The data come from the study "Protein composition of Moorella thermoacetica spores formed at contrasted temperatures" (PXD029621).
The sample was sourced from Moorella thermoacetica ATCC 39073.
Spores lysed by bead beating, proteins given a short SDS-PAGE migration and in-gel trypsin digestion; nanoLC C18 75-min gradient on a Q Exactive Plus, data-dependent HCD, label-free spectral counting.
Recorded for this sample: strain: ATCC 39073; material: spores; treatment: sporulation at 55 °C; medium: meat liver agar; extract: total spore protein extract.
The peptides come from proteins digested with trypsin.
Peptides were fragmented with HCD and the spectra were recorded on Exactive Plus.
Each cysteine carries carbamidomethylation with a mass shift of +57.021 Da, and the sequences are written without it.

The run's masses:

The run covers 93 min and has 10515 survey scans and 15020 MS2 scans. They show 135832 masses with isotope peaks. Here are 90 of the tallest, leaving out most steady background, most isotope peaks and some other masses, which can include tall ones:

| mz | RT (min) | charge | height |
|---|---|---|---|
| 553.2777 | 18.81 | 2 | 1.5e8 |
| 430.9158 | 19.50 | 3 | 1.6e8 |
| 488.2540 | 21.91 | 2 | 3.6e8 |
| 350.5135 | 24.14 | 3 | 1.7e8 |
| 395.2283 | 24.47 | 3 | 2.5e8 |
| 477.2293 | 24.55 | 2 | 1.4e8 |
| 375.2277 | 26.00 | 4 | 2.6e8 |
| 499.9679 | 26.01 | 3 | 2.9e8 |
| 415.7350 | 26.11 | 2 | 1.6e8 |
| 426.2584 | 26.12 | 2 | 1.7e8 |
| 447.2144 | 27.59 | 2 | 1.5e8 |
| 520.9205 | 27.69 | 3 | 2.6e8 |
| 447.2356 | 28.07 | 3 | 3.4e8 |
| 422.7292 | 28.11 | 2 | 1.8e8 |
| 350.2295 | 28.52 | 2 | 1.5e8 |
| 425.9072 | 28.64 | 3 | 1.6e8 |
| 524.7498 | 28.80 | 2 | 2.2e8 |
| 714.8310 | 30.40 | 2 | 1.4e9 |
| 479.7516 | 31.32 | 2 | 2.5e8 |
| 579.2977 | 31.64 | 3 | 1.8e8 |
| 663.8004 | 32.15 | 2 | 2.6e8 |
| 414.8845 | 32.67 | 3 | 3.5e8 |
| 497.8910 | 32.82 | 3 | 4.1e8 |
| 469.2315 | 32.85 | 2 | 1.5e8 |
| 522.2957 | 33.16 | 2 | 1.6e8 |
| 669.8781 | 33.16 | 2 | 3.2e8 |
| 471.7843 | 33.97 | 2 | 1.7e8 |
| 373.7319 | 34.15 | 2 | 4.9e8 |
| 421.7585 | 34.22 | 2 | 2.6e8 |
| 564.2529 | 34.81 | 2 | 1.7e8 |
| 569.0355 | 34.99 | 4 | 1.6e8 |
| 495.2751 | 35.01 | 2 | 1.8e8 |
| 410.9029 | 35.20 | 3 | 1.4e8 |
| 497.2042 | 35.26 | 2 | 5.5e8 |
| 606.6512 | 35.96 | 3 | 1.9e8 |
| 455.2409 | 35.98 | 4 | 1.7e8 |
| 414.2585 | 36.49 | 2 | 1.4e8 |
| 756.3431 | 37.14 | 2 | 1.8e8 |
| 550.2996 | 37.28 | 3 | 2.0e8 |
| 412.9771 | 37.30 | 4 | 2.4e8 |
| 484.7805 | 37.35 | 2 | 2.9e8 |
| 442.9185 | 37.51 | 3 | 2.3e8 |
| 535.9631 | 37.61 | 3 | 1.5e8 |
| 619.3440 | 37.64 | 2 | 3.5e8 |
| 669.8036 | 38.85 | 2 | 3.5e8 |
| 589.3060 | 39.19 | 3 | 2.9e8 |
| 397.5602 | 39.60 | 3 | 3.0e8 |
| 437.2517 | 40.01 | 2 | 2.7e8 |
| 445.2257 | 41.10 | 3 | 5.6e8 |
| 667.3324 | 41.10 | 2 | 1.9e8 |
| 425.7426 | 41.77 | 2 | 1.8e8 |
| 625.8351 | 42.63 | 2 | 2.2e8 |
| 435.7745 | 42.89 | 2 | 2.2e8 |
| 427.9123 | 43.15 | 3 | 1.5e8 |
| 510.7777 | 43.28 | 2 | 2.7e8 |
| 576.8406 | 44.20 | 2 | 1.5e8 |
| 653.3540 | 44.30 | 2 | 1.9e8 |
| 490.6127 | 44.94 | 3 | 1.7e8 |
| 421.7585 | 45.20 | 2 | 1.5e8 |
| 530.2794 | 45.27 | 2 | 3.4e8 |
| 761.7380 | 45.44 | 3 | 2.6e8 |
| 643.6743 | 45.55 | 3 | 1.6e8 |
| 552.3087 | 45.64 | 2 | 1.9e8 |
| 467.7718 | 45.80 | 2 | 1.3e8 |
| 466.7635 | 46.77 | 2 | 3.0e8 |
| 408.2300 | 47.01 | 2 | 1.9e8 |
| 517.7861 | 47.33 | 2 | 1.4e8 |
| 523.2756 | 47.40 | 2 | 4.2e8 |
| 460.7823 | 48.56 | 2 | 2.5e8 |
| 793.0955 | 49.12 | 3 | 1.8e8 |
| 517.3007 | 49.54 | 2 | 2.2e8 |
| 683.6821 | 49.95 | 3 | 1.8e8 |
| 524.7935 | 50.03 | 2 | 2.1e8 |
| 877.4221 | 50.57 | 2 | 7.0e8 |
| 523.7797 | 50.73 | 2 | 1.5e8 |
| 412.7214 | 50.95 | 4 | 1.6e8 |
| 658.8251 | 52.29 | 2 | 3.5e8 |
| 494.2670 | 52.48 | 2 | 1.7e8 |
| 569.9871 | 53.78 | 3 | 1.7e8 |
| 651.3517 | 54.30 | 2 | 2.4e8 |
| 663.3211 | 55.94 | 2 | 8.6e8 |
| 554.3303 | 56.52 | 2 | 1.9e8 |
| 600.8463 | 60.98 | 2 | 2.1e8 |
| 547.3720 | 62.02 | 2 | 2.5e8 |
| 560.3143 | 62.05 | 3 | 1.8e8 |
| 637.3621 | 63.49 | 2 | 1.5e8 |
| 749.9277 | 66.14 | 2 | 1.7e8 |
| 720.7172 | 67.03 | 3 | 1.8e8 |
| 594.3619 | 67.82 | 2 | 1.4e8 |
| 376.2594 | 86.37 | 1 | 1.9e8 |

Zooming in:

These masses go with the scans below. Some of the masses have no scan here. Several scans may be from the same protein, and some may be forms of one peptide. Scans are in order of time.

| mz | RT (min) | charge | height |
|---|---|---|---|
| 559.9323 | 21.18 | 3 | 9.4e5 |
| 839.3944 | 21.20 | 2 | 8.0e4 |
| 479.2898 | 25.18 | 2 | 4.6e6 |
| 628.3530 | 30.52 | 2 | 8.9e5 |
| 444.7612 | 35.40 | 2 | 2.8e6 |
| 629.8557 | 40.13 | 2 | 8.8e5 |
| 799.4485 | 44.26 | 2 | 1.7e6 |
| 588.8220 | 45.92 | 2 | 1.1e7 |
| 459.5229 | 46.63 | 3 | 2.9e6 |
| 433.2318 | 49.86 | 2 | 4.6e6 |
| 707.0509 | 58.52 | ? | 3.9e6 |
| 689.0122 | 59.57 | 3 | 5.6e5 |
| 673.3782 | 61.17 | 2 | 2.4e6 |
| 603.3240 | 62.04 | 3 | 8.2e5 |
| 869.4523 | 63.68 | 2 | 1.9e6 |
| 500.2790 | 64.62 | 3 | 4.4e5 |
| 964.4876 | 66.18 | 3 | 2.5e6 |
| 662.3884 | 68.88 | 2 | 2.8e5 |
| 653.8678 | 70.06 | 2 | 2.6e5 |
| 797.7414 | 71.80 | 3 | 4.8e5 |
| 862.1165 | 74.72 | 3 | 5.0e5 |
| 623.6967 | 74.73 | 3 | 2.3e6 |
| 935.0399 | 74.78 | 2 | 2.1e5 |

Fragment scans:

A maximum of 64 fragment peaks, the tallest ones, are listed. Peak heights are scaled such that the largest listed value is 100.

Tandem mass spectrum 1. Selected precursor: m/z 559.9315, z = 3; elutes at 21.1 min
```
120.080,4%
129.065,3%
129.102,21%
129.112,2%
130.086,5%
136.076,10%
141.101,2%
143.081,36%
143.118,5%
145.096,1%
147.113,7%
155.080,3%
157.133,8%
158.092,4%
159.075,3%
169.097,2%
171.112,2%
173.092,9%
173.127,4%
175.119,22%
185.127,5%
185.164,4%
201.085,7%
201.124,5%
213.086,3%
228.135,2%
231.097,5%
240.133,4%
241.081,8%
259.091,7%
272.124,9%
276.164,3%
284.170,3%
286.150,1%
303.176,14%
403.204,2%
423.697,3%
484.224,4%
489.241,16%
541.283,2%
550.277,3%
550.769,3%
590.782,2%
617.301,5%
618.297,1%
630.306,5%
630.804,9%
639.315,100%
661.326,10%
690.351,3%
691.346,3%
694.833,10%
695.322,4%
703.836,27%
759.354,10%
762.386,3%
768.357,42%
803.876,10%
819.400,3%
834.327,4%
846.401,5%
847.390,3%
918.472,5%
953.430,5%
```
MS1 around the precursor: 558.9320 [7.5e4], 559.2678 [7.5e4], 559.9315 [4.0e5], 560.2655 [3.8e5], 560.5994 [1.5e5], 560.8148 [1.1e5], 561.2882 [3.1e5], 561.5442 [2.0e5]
Rank 1: AAEEPARYETAGEGAR (prob. 99%)
Source protein: UvrABC system protein B (uvrB, Q2RLV3)
Fragment annotation:
ion	m/z
y12++	639.315
y14++	768.357
b2	143.081
y13++	703.836
y1	175.119
y5	489.241
y3	303.176
y14-H2O++	759.354
y7	661.326
Imm-Y	136.076
y13-H2O++	694.833
y15++	803.876
y12-NH3++	630.804
b3	272.124
internal TA	173.092
internal EE-H2O	241.081
internal EE	259.091
internal AE	201.085
y9	953.430
internal ET	231.097
internal PARYE	617.301
y12-H2O++	630.306
y13-NH3++	695.322
y1-NH3	158.092
internal TA-H2O	155.080
internal ET-H2O	213.086
internal AG	129.065
internal PA	169.097
internal PA-CO	141.101
Imm-R	129.112
internal TA-CO	145.096
y3-NH3	286.150

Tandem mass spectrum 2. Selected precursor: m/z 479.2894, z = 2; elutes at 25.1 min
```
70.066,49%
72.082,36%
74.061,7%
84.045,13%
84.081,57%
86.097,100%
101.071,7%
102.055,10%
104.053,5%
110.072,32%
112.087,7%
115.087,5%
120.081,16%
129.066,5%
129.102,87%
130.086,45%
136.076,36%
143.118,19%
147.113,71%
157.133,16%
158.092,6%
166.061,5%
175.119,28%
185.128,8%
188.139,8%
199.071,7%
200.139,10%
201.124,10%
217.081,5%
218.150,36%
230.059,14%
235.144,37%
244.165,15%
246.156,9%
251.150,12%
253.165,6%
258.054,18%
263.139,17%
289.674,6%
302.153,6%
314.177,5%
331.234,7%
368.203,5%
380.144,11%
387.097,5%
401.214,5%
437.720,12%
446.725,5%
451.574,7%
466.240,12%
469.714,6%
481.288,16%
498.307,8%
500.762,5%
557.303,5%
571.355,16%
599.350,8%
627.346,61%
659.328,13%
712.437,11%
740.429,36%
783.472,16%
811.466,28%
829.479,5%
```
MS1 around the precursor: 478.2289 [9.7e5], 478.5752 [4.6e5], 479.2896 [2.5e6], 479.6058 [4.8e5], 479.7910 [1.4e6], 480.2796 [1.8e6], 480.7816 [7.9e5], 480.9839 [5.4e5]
Rank 1: IRVEEIAK (prob. 99%)
Source protein: DUF3786 domain-containing protein (Moth_1159, Q2RJB6)
Fragment annotation:
ion	m/z
Imm-L/I	86.097
y1-H2O	129.102
y1	147.113
b5	627.346
Imm-K-NH3	84.081
y1-NH3	130.086
b6	740.429
y2	218.150
Imm-V	72.082
b7	811.466
a7	783.472
Imm-E-H2O	84.045
a6	712.437
y2-H2O	200.139
y2-NH3	201.124
Imm-E	102.055
a5	599.350
b4	498.307
y3	331.234
Imm-R-NH3	112.087
b2-NH3	253.165
b5++	314.177

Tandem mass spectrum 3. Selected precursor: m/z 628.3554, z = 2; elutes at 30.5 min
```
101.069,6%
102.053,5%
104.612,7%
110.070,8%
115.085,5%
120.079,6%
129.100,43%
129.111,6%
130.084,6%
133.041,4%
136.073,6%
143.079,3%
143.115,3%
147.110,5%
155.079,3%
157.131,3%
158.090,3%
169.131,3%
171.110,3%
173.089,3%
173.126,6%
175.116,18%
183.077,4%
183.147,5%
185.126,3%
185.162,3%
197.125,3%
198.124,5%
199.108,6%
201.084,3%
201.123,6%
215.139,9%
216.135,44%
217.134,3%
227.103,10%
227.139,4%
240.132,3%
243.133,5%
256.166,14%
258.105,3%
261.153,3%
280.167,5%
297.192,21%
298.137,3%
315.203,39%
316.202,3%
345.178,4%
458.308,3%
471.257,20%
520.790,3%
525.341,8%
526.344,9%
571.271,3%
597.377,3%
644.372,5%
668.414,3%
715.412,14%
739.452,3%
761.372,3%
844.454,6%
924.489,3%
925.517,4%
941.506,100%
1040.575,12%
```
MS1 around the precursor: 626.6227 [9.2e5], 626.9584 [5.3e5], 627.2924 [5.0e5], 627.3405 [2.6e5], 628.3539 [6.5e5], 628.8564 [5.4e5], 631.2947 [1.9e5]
Rank 1: SKVPEAGEVLAR (prob. 99%)
Source protein: ATPase associated with various cellular activities, AAA_5 (Moth_0825, Q2RK97)
Fragment annotation:
ion	m/z
y9	941.506
b2	216.135
b3	315.203
b3-H2O	297.192
y9++	471.257
y1	175.116
y7	715.412
y10	1040.575
internal PE	227.103
b2-NH3	199.108
y8	844.454
y6	644.372
b2-H2O	198.124
y4	458.308
y10++	520.790
y1-NH3	158.090

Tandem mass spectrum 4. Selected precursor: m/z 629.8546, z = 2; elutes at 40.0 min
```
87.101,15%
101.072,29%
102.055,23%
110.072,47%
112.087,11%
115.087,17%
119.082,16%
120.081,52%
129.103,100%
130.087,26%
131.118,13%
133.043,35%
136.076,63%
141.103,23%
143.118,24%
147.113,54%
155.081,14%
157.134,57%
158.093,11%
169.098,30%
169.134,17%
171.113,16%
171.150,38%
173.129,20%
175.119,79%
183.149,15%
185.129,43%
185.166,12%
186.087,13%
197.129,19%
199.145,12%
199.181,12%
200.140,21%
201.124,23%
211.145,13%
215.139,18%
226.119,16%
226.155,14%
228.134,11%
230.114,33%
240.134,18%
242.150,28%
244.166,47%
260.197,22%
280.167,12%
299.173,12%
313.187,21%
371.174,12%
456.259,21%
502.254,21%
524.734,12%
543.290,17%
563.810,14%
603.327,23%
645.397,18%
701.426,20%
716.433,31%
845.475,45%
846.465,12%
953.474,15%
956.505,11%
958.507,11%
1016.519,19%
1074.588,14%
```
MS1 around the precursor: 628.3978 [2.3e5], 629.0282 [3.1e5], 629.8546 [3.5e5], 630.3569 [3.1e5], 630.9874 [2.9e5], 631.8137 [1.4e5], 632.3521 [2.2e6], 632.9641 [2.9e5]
Rank 1: ALTQEASANILK (prob. 99%)
Source protein: Uncharacterized protein (MOOR_16160, A0A1J5JYR3, Neomoorella thermoacetica)
Fragment annotation:
ion	m/z
y1-H2O	129.103
a2	157.134
y1	147.113
y8	845.475
b2	185.129
internal ASA	230.114
y7	716.433
Imm-Q	101.072
y1-NH3	130.087
Imm-E	102.055
y2	260.197
y6	645.397
y10	1074.588
internal ANI	299.173
y9-NH3	956.505

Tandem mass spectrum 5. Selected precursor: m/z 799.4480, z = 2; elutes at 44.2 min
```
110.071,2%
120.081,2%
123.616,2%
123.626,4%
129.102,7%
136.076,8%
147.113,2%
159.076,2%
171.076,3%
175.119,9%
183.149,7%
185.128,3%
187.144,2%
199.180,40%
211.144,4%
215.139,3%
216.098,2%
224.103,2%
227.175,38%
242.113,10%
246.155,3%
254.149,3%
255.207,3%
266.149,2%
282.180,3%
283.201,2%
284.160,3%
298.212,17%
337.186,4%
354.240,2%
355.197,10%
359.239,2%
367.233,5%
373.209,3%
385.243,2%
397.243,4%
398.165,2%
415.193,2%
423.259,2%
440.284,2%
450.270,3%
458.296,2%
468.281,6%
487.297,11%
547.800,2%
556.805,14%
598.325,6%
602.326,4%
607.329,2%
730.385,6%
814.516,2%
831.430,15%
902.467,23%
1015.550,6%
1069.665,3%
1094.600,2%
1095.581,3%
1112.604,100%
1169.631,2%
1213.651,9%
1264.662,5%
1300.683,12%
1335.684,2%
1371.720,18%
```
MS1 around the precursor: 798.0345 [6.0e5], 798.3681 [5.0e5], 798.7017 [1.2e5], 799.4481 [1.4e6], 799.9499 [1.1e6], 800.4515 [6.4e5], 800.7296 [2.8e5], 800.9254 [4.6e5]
Rank 1: LIASTPIATQDQLAR (prob. 99%)
Source protein: Arginine repressor (argR, Q2RIC2)
Fragment annotation:
ion	m/z
y10	1112.604
a2	199.180
b2	227.175
y8	902.467
y13	1371.720
b3	298.212
y7	831.430
y10++	556.805
y12	1300.683
y4	487.297
y1	175.119
y11	1213.651
internal PI-CO	183.149
y9	1015.550
y11-H2O++	598.325
b5-H2O	468.281
y6	730.385
b4-H2O	367.233
internal PI	211.144
y5	602.326
internal PIA	282.180
internal IA	185.128
y2	246.155
internal IAST	373.209
y10-NH3	1095.581
y10-H2O	1094.600
b4	385.243
y11++	607.329
internal AS	159.076
y10-H2O++	547.800
y3	359.239

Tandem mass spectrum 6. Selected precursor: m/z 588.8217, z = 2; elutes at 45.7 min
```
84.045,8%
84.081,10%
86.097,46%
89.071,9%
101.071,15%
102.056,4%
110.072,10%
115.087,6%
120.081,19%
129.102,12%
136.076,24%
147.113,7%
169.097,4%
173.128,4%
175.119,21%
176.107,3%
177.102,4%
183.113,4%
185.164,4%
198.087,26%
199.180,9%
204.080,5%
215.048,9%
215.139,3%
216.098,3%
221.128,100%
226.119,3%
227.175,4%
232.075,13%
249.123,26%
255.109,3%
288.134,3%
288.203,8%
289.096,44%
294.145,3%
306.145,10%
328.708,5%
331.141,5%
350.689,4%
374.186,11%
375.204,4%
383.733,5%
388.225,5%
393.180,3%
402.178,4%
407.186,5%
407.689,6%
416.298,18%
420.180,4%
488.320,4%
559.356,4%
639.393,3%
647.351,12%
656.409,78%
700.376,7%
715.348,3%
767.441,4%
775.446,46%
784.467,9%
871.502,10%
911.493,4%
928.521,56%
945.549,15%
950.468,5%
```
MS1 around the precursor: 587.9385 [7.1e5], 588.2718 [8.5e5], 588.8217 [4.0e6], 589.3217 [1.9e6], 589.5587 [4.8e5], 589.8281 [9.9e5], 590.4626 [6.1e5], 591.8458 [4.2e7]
Rank 1: TFGSQPASLLR (prob. 99%)
Source protein: DUF3786 domain-containing protein (Moth_1159, Q2RJB6)
Fragment annotation:
ion	m/z
a2	221.128
y6	656.409
y9	928.521
Imm-L/I	86.097
b2	249.123
internal SQ-H2O	198.087
y1	175.119
Imm-F	120.081
Imm-Q	101.071
b3	306.145
y8	871.502
y7	784.467
internal LL-CO	199.180
y2	288.203
Imm-Q-NH3	84.045
y6++	328.708
y7-H2O++	383.733
y4	488.320
internal LL	227.175
y7-NH3	767.441
y9-NH3	911.493
internal PA	169.097
y5	559.356
internal SQ	216.098
b4	393.180
b3-H2O	288.134
internal QP	226.119

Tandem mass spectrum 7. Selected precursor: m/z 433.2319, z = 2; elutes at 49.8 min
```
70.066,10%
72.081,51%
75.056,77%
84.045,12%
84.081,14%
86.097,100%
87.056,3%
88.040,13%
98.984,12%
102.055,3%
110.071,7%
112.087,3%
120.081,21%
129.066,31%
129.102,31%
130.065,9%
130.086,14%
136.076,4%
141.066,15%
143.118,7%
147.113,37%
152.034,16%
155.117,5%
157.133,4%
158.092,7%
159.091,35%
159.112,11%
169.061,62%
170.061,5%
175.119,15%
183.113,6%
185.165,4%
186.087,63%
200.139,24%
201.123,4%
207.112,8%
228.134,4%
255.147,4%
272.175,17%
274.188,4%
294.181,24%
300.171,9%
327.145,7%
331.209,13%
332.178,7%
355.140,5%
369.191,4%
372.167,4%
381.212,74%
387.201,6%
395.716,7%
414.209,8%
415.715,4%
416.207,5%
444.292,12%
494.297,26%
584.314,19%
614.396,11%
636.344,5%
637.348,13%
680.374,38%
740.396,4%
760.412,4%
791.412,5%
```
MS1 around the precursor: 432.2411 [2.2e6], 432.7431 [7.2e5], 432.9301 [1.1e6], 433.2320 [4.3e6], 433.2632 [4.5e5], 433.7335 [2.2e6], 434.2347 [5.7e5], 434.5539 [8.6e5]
Rank 1: GQWISFK (prob. 99%)
Source protein: DUF3786 domain-containing protein (Moth_1159, Q2RJB6)
Fragment annotation:
ion	m/z
Imm-L/I	86.097
y3	381.212
b2	186.087
b2-NH3	169.061
y5	680.374
y1	147.113
Imm-W	159.091
y1-H2O	129.102
y4	494.297
y2	294.181
Imm-F	120.081
internal WI-CO	272.175
Imm-K-NH3	84.081
y1-NH3	130.086
Imm-Q-NH3	84.045
internal WI	300.171
y5-NH3++	332.178
y6-H2O++	395.716
a2	158.092
internal IS-H2O	183.113
internal WIS	387.201
b3-NH3	355.140
y6-NH3	791.412
internal WIS-H2O	369.191
b3	372.167
internal IS	201.123

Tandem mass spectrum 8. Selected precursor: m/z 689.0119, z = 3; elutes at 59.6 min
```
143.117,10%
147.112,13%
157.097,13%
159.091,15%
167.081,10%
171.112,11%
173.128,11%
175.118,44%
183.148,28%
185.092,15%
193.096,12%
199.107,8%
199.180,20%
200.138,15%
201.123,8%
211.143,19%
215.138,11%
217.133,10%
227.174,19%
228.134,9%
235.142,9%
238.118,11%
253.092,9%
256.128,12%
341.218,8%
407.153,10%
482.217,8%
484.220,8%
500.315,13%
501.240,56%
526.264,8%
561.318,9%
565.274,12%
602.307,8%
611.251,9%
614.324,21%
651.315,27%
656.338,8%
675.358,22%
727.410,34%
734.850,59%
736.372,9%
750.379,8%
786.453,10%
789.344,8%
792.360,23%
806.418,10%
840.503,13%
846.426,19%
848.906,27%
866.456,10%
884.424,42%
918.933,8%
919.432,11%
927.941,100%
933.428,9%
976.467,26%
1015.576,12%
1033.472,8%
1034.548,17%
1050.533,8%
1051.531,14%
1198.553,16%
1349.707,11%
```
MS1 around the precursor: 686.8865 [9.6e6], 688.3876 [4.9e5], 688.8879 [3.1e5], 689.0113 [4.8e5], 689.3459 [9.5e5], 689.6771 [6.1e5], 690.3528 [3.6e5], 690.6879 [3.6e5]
Rank 1: LPSALDNRPLTFEEFCR (prob. 99%)
Source protein: UvrABC system protein B (uvrB, Q2RLV3)
Fragment annotation:
ion	m/z
y15++	927.941
y11++	734.850
y1	175.118
y14++	884.424
a2	183.148
y13++	848.906
y16+++	651.315
y16++	976.467
y12++	792.360
b2	211.143
y9	1198.553
internal PSA	256.128
internal PSA-H2O	238.118
y15-NH3++	919.432
y3	482.217
y15-H2O++	918.933

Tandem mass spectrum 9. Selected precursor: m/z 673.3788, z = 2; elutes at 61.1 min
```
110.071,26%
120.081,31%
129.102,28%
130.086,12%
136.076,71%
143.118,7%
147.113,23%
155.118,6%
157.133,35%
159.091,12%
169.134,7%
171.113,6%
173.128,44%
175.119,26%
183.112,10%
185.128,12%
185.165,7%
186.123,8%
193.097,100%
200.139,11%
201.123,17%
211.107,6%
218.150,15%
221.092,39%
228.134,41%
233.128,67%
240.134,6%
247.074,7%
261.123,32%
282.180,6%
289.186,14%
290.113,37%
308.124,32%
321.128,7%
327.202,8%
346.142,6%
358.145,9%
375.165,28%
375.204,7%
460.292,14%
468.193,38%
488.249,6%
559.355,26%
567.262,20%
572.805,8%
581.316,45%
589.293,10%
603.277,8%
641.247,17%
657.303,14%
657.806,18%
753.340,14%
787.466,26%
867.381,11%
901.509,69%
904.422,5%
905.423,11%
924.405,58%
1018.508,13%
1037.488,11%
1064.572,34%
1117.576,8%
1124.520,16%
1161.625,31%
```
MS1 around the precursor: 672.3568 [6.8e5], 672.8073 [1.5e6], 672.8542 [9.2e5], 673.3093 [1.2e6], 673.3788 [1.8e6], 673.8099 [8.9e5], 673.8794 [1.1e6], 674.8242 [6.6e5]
Rank 1: ALPYNLDVTLAR (prob. 99%)
Source protein: DUF3786 domain-containing protein (Moth_1159, Q2RJB6)
Fragment annotation:
ion	m/z
Imm-Y	136.076
y8	901.509
y10++	581.316
a2	157.133
y9	1064.572
y10	1161.625
internal PYN	375.165
y5	559.355
y1	175.119
y7	787.466
y4	460.292
b2	185.128
internal PYNLD	603.277
y10-NH3++	572.805
internal LPYN	488.249
b3	282.180

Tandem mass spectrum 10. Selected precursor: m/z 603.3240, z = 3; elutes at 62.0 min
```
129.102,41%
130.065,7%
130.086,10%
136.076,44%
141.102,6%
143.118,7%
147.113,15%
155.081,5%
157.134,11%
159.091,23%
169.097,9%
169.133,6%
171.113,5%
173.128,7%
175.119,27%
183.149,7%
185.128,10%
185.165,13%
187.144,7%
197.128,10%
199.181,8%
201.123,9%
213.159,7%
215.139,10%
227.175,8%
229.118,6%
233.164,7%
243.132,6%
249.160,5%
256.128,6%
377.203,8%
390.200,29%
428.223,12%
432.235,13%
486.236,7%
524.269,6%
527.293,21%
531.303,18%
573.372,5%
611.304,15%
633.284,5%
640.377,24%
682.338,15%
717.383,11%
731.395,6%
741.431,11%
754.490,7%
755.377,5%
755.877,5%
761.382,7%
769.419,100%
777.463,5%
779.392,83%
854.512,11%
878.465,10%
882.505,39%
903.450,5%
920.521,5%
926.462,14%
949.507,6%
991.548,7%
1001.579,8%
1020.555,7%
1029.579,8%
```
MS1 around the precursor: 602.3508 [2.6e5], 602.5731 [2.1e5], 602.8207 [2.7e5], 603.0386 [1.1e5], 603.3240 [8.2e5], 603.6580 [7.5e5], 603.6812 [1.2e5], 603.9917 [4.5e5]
Rank 1: VRGDVIEIFPASFTEK (prob. 99%)
Source protein: UvrABC system protein B (uvrB, Q2RLV3)
Fragment annotation:
ion	m/z
b7	769.419
y7	779.392
y1-H2O	129.102
b8	882.505
y7++	390.200
b6	640.377
b5	527.293
y6	682.338
y5	611.304
y1	147.113
y8	926.462
internal VI-CO	185.165
b4	428.223
a8	854.512
y1-NH3	130.086
internal IE-CO	215.139
internal PA	169.097
y3	377.203
b9	1029.579
a9	1001.579
internal VI	213.159
y7-H2O	761.382
internal PA-CO	141.102
y4	524.269
internal IE	243.132
internal PAS	256.128
internal PASFTE	633.284

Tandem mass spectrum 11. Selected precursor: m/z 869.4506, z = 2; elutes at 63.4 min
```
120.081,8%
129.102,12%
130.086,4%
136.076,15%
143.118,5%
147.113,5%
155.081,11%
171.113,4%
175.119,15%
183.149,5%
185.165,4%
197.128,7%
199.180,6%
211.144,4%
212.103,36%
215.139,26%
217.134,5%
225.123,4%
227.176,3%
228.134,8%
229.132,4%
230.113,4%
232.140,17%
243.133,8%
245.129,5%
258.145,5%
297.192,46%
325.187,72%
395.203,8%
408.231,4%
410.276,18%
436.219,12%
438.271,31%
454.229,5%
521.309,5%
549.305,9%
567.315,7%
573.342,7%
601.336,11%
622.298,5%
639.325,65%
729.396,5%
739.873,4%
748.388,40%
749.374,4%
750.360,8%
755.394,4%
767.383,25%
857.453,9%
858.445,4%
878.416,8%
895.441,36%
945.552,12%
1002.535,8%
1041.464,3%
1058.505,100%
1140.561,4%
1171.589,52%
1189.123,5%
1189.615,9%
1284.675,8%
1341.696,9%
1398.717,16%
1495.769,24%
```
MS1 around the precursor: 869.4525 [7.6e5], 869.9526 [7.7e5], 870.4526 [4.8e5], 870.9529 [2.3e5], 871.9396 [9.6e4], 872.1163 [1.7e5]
Rank 1: ELPGGLIYQQPFYGR (prob. 99%)
Source protein: DUF3786 domain-containing protein (Moth_1159, Q2RJB6)
Fragment annotation:
ion	m/z
y8	1058.505
internal LPGG	325.187
y5	639.325
y9	1171.589
y13++	748.388
internal PGG	212.103
y7	895.441
internal PGGLI	438.271
a2	215.139
y6	767.383
y13	1495.769
y2	232.140
y12	1398.717
y1	175.119
Imm-Y	136.076
b5-H2O	436.219
internal PG	155.081
internal PGGLIY	601.336
b6-H2O	549.305
y11	1341.696
b2	243.133
y7-NH3	878.416
y3	395.203
Imm-F	120.081
y6-NH3	750.360
y10	1284.675
internal GGL	228.134
b6	567.315
internal LI-CO	199.180
internal PF	245.129
internal LP-CO	183.149
b5	454.229
internal GL-CO	143.118
y5-NH3	622.298
internal PF-CO	217.134
y13-NH3++	739.873
b2-H2O	225.123
internal LP	211.144
internal GL	171.113
internal LI	227.176

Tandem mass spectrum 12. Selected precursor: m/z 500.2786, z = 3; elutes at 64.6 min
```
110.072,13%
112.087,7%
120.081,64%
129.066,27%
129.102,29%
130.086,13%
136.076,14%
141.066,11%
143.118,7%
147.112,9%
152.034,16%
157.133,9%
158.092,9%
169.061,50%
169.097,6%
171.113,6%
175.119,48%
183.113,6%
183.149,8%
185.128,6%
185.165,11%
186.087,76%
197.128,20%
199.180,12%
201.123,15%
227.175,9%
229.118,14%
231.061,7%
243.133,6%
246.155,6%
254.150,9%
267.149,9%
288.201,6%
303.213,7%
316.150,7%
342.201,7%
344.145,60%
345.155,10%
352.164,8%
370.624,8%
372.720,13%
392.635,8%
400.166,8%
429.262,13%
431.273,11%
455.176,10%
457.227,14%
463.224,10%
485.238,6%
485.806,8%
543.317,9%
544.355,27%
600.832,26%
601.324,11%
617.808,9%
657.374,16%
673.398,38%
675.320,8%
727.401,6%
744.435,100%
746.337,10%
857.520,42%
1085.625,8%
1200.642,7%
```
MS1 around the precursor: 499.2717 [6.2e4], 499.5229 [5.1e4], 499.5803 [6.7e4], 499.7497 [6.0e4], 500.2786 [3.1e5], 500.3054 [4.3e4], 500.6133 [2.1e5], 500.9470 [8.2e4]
Rank 1: GQIDDLLAEIQKR (prob. 99%)
Source protein: UvrABC system protein B (uvrB, Q2RLV3)
Fragment annotation:
ion	m/z
y6	744.435
b2	186.087
internal IDD	344.145
b2-NH3	169.061
y1	175.119
y7	857.520
y5	673.398
y4	544.355
y10++	600.832
y11++	657.374
internal ID-CO	201.123
internal ID	229.118
internal IDDL	457.227
y7++	429.262
y6++	372.720
internal LL-CO	199.180
y3	431.273
internal LL	227.175
y9++	543.317
internal LA-CO	157.133
a2	158.092
y9	1085.625
y8++	485.806
internal DD	231.061
Imm-R-NH3	112.087
internal DLL	342.201
y2	303.213
y6-NH3	727.401
internal LA	185.128
internal EI	243.133

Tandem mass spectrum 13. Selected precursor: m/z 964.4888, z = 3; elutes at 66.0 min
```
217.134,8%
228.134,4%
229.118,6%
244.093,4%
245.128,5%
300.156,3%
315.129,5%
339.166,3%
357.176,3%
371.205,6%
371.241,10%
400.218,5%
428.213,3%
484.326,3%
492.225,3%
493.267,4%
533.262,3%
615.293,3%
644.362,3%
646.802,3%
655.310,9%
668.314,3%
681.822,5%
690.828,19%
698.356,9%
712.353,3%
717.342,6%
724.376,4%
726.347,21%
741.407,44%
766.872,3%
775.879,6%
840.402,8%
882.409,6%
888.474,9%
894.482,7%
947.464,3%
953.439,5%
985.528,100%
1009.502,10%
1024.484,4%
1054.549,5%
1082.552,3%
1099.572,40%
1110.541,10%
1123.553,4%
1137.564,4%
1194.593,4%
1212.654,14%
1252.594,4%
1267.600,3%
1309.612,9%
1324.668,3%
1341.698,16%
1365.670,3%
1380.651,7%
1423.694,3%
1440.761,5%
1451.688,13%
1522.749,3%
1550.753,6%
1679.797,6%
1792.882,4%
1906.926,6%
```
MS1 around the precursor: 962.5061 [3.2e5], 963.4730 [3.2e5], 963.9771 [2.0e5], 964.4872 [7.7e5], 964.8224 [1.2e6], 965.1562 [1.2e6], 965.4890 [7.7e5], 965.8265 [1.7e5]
Rank 1: AGEGLGGRPVDQGDAAVELNPFPCLPVR (prob. 99%)
Source protein: DUF3786 domain-containing protein (Moth_1159, Q2RJB6)
Fragment annotation:
ion	m/z
y8	985.528
y6	741.407
y9	1099.572
b16++	726.347
b15++	690.828
y11	1341.698
y10	1212.654
b16	1451.688
y3	371.241
b11	1009.502
b14	1309.612
b14++	655.310
b8	698.356
y7	888.474
b18++	840.402
internal PF-CO	217.134
b10	894.482
b15	1380.651
b17++	775.879
b18	1679.797
y6++	371.205
b16-H2O++	717.342
b17	1550.753
b20	1906.926
internal VE	229.118
b15-H2O++	681.822
a5	400.218
y12	1440.761
internal PF	245.128
b4	315.129
b12	1137.564
b25-NH3++	1252.594
internal DQ	244.093
internal LN	228.134
b13	1194.593
y6-NH3	724.376
y8++	493.267
b19	1792.882
y11-NH3	1324.668
internal EGL	300.156
a16	1423.694
y9-NH3	1082.552
internal PFPCL	615.293
internal ELN	357.176
internal PFPCLP	712.353
y4	484.326
internal ELN-H2O	339.166
b5	428.213
b14-NH3++	646.802
b17-H2O++	766.872

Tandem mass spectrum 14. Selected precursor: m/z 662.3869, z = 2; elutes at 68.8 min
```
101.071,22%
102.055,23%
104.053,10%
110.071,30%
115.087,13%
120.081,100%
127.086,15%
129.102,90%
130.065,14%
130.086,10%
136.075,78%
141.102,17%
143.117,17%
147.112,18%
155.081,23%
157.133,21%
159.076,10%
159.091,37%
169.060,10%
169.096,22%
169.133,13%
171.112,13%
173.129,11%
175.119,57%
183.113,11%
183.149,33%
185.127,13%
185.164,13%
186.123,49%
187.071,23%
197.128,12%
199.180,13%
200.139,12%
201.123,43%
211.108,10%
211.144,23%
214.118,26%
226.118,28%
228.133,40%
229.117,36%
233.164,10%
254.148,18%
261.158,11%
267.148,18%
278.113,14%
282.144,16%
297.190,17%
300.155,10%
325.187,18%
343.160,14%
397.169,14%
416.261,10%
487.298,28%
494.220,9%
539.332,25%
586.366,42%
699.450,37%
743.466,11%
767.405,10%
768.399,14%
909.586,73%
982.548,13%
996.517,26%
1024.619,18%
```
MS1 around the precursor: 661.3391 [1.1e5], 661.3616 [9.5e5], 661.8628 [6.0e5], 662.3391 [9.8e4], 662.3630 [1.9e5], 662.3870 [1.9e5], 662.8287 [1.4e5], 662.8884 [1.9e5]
Rank 1: EGLDPLLVAAVAR (prob. 99%)
Source protein: Lytic transglycosylase, catalytic (Moth_1837, Q2RHF2)
Fragment annotation:
ion	m/z
y9	909.586
y1	175.119
y6	586.366
y7	699.450
y5	487.298
a1	102.055
b2	187.071
y10	1024.619
b3-H2O	282.144
b4-H2O	397.169
a2	159.076
y4	416.261
b2-H2O	169.060
b3	300.155
b5-H2O	494.220

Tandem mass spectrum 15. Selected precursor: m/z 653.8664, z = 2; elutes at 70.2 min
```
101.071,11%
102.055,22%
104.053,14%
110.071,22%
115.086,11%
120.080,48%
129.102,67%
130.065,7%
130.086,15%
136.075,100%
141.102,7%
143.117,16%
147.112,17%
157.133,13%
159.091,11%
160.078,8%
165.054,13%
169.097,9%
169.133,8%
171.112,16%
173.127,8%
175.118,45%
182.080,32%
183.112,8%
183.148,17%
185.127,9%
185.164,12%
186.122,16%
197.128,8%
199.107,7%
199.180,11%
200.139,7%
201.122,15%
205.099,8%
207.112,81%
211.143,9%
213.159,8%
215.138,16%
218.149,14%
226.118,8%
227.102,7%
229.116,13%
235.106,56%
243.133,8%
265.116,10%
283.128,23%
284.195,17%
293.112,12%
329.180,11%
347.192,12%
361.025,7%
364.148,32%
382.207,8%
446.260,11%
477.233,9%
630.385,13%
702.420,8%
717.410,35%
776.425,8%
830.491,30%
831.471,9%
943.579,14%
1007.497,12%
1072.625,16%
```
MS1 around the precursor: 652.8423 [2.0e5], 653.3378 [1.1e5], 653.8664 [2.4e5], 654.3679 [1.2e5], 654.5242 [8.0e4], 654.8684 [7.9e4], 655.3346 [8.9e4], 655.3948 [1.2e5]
Rank 1: AYELLSALVEAK (prob. 99%)
Source protein: Uncharacterized protein (MOOR_16160, A0A1J5JYR3, Neomoorella thermoacetica)
Fragment annotation:
ion	m/z
Imm-Y	136.075
a2	207.112
y1-H2O	129.102
b2	235.106
y7	717.410
b3	364.148
y8	830.491
Imm-E	102.055
internal ALV	284.195
y1	147.112
internal EL-CO	215.138
y10	1072.625
y2-NH3	201.122
y1-NH3	130.086
y2	218.149
y9	943.579
internal VE	229.116
internal AL-CO	157.133
y6	630.385
y3	347.192
internal YE	293.112
internal LV-CO	185.164
y3-H2O	329.180
y4	446.260
internal YE-CO	265.116
internal AL	185.127
b4	477.233
internal EL	243.133
internal LV	213.159
y2-H2O	200.139

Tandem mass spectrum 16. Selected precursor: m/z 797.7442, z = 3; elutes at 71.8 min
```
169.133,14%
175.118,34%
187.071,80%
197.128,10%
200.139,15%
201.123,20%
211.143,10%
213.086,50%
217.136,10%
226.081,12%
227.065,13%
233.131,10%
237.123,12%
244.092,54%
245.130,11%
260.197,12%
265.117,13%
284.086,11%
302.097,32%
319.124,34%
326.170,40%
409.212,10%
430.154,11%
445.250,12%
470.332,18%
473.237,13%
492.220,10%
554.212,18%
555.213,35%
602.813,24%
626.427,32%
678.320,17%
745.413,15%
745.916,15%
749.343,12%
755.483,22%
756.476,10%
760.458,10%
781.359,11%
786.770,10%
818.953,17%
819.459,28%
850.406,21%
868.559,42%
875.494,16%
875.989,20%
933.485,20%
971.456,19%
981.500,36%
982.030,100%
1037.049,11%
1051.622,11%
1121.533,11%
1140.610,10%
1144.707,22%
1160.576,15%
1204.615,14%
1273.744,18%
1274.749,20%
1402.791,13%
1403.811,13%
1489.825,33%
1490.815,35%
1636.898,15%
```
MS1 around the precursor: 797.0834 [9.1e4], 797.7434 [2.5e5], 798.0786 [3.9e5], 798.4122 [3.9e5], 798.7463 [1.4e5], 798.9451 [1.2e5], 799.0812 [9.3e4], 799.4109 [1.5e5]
Rank 1: GEDQPDLFSEEYLLERPLLK (prob. 99%)
Source protein: ATPase associated with various cellular activities, AAA_5 (Moth_0825, Q2RK97)
Fragment annotation:
ion	m/z
b2	187.071
y7	868.559
internal PDL	326.170
y12	1489.825
b3	302.097
y5	626.427
y13++ isotope	819.459
y9	1144.707
y6	755.483
y14++ isotope	875.989
y10 isotope	1274.749
y10	1273.744
y4	470.332
y13++	818.953
y14++	875.494
y12++ isotope	745.916
y12++	745.413
y13	1636.898
internal PDLF	473.237
y11	1402.791
y2	260.197
y17-NH3++	1037.049
b4	430.154
b3-H2O	284.086

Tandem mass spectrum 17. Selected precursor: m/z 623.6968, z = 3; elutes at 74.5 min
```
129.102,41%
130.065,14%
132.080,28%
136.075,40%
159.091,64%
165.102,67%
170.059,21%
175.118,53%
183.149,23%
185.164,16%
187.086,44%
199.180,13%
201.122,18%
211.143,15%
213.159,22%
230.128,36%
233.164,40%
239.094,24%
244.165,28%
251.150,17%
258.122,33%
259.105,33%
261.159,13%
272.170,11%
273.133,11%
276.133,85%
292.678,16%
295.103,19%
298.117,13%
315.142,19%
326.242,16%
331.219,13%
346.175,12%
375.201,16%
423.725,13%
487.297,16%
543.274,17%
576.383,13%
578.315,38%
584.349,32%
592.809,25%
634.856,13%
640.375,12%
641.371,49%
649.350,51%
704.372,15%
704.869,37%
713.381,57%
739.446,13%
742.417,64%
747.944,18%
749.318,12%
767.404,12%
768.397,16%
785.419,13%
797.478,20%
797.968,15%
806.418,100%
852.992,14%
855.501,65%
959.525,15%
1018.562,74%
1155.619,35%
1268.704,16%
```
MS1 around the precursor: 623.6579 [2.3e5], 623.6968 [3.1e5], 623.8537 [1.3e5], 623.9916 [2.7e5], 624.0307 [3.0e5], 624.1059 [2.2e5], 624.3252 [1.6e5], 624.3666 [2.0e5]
Rank 1: FQVLILHYLTGPGAALR (prob. 99%)
Source protein: DUF3786 domain-containing protein (Moth_1159, Q2RJB6)
Fragment annotation:
ion	m/z
b2	276.133
y10	1018.562
y9	855.501
y8	742.417
y1	175.118
y7	641.371
Imm-Y	136.075
y11++	578.315
y11	1155.619
b2-NH3	259.105
b2-H2O	258.122
y6	584.349
y15++	797.478
y14++	747.944
y6++	292.678
b3	375.201
internal VLI	326.242
y12	1268.704
y5	487.297
y16-NH3++	852.992
y12++	634.856

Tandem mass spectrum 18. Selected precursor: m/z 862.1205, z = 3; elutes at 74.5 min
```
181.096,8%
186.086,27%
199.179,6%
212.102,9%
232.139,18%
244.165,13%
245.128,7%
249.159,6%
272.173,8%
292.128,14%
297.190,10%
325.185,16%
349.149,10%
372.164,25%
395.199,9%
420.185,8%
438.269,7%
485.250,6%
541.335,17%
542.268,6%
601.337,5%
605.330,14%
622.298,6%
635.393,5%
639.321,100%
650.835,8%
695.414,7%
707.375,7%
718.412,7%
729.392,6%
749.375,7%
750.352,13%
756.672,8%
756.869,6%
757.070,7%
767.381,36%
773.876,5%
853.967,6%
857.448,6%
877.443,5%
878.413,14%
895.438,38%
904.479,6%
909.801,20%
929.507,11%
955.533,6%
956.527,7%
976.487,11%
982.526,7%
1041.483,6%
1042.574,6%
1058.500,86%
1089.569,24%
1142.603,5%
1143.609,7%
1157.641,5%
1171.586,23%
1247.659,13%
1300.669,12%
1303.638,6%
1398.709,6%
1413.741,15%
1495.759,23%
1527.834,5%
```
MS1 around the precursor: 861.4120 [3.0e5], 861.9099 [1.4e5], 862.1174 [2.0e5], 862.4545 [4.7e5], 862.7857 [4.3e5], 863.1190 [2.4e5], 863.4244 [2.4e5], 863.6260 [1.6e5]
Relative to scan 11, the neutral mass is about 846.45 Da heavier. Shared peaks include scan 11's y3, y5, y6, y7, y8, y9, y12 and y13. Moved by the same mass: that scan's b2 to 1089.569 (b9 here), b5 to 1300.669 (b12 here), b6 to 1413.741 (b13 here).
Rank 1: GQWISFKELPGGLIYQQPFYGR (prob. 99%)
Source protein: DUF3786 domain-containing protein (Moth_1159, Q2RJB6)
Fragment annotation:
ion	m/z
y5	639.321
y8	1058.500
y7	895.438
y6	767.381
b2	186.086
b3	372.164
b9	1089.569
y9	1171.586
y13	1495.759
y2	232.139
internal LPGG	325.185
b13	1413.741
internal YQ	292.128
y7-NH3	878.413
y6-NH3	750.352
b12	1300.669
b8	976.487
y3	395.199
internal PGG	212.102
internal YQQ	420.185
b12++	650.835
internal PGGLI	438.269
internal PF	245.128
b13++	707.375
y8-NH3	1041.483
y5-NH3	622.298
b4	485.250
y4	542.268
y12	1398.709

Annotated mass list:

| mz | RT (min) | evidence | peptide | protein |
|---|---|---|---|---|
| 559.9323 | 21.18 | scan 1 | AAEEPARYETAGEGAR | uvrB |
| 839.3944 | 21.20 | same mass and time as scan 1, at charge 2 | AAEEPARYETAGEGAR | uvrB |
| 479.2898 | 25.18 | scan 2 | IRVEEIAK | DUF3786 domain-containing protein (Q2RJB6) |
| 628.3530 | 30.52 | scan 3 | SKVPEAGEVLAR | ATPase associated with various cellular activities, AAA_5 (Q2RK97) |
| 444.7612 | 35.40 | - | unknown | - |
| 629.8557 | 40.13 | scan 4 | ALTQEASANILK | Uncharacterized protein (A0A1J5JYR3) |
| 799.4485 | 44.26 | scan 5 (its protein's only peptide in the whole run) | LIASTPIATQDQLAR | argR (rests on one peptide) |
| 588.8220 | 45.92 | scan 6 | TFGSQPASLLR | DUF3786 domain-containing protein (Q2RJB6) |
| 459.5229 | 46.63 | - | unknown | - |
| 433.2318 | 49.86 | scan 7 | GQWISFK | DUF3786 domain-containing protein (Q2RJB6) |
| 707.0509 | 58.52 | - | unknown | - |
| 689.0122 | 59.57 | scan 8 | LPSALDNRPLTFEEFCR | uvrB |
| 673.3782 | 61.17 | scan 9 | ALPYNLDVTLAR | DUF3786 domain-containing protein (Q2RJB6) |
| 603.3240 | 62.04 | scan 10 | VRGDVIEIFPASFTEK | uvrB |
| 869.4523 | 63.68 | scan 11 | ELPGGLIYQQPFYGR | DUF3786 domain-containing protein (Q2RJB6) |
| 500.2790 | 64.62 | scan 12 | GQIDDLLAEIQKR | uvrB |
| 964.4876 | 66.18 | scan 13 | AGEGLGGRPVDQGDAAVELNPFPCLPVR | DUF3786 domain-containing protein (Q2RJB6) |
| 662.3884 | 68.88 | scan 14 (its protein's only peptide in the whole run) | EGLDPLLVAAVAR | Lytic transglycosylase, catalytic (Q2RHF2) (rests on one peptide) |
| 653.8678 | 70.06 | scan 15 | AYELLSALVEAK | Uncharacterized protein (A0A1J5JYR3) |
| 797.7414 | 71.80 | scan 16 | GEDQPDLFSEEYLLERPLLK | ATPase associated with various cellular activities, AAA_5 (Q2RK97) |
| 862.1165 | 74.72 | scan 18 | GQWISFKELPGGLIYQQPFYGR | DUF3786 domain-containing protein (Q2RJB6) |
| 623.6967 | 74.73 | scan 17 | FQVLILHYLTGPGAALR | DUF3786 domain-containing protein (Q2RJB6) |
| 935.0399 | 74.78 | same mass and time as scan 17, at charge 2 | FQVLILHYLTGPGAALR | DUF3786 domain-containing protein (Q2RJB6) |

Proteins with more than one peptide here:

- Scans 1, 8, 10 and 12: 4 peptides of UvrABC system protein B (uvrB, Q2RLV3). These scans cover residues 194-209, 367-383, 428-440 and 600-615 of its 663 residues.
- Scans 2, 6, 7, 9, 11, 13, 17 and 18: 8 peptides of DUF3786 domain-containing protein (Moth_1159, Q2RJB6). These scans cover residues 13-24, 32-39, 82-120 and 128-166 of its 214 residues.
- Scans 3 and 16: 2 peptides of ATPase associated with various cellular activities, AAA_5 (Moth_0825, Q2RK97). These scans cover residues 104-123 and 211-222 of its 300 residues.
- Scans 4 and 15: 2 peptides of Uncharacterized protein (MOOR_16160, A0A1J5JYR3, Neomoorella thermoacetica). These scans cover residues 42-65 of its 213 residues.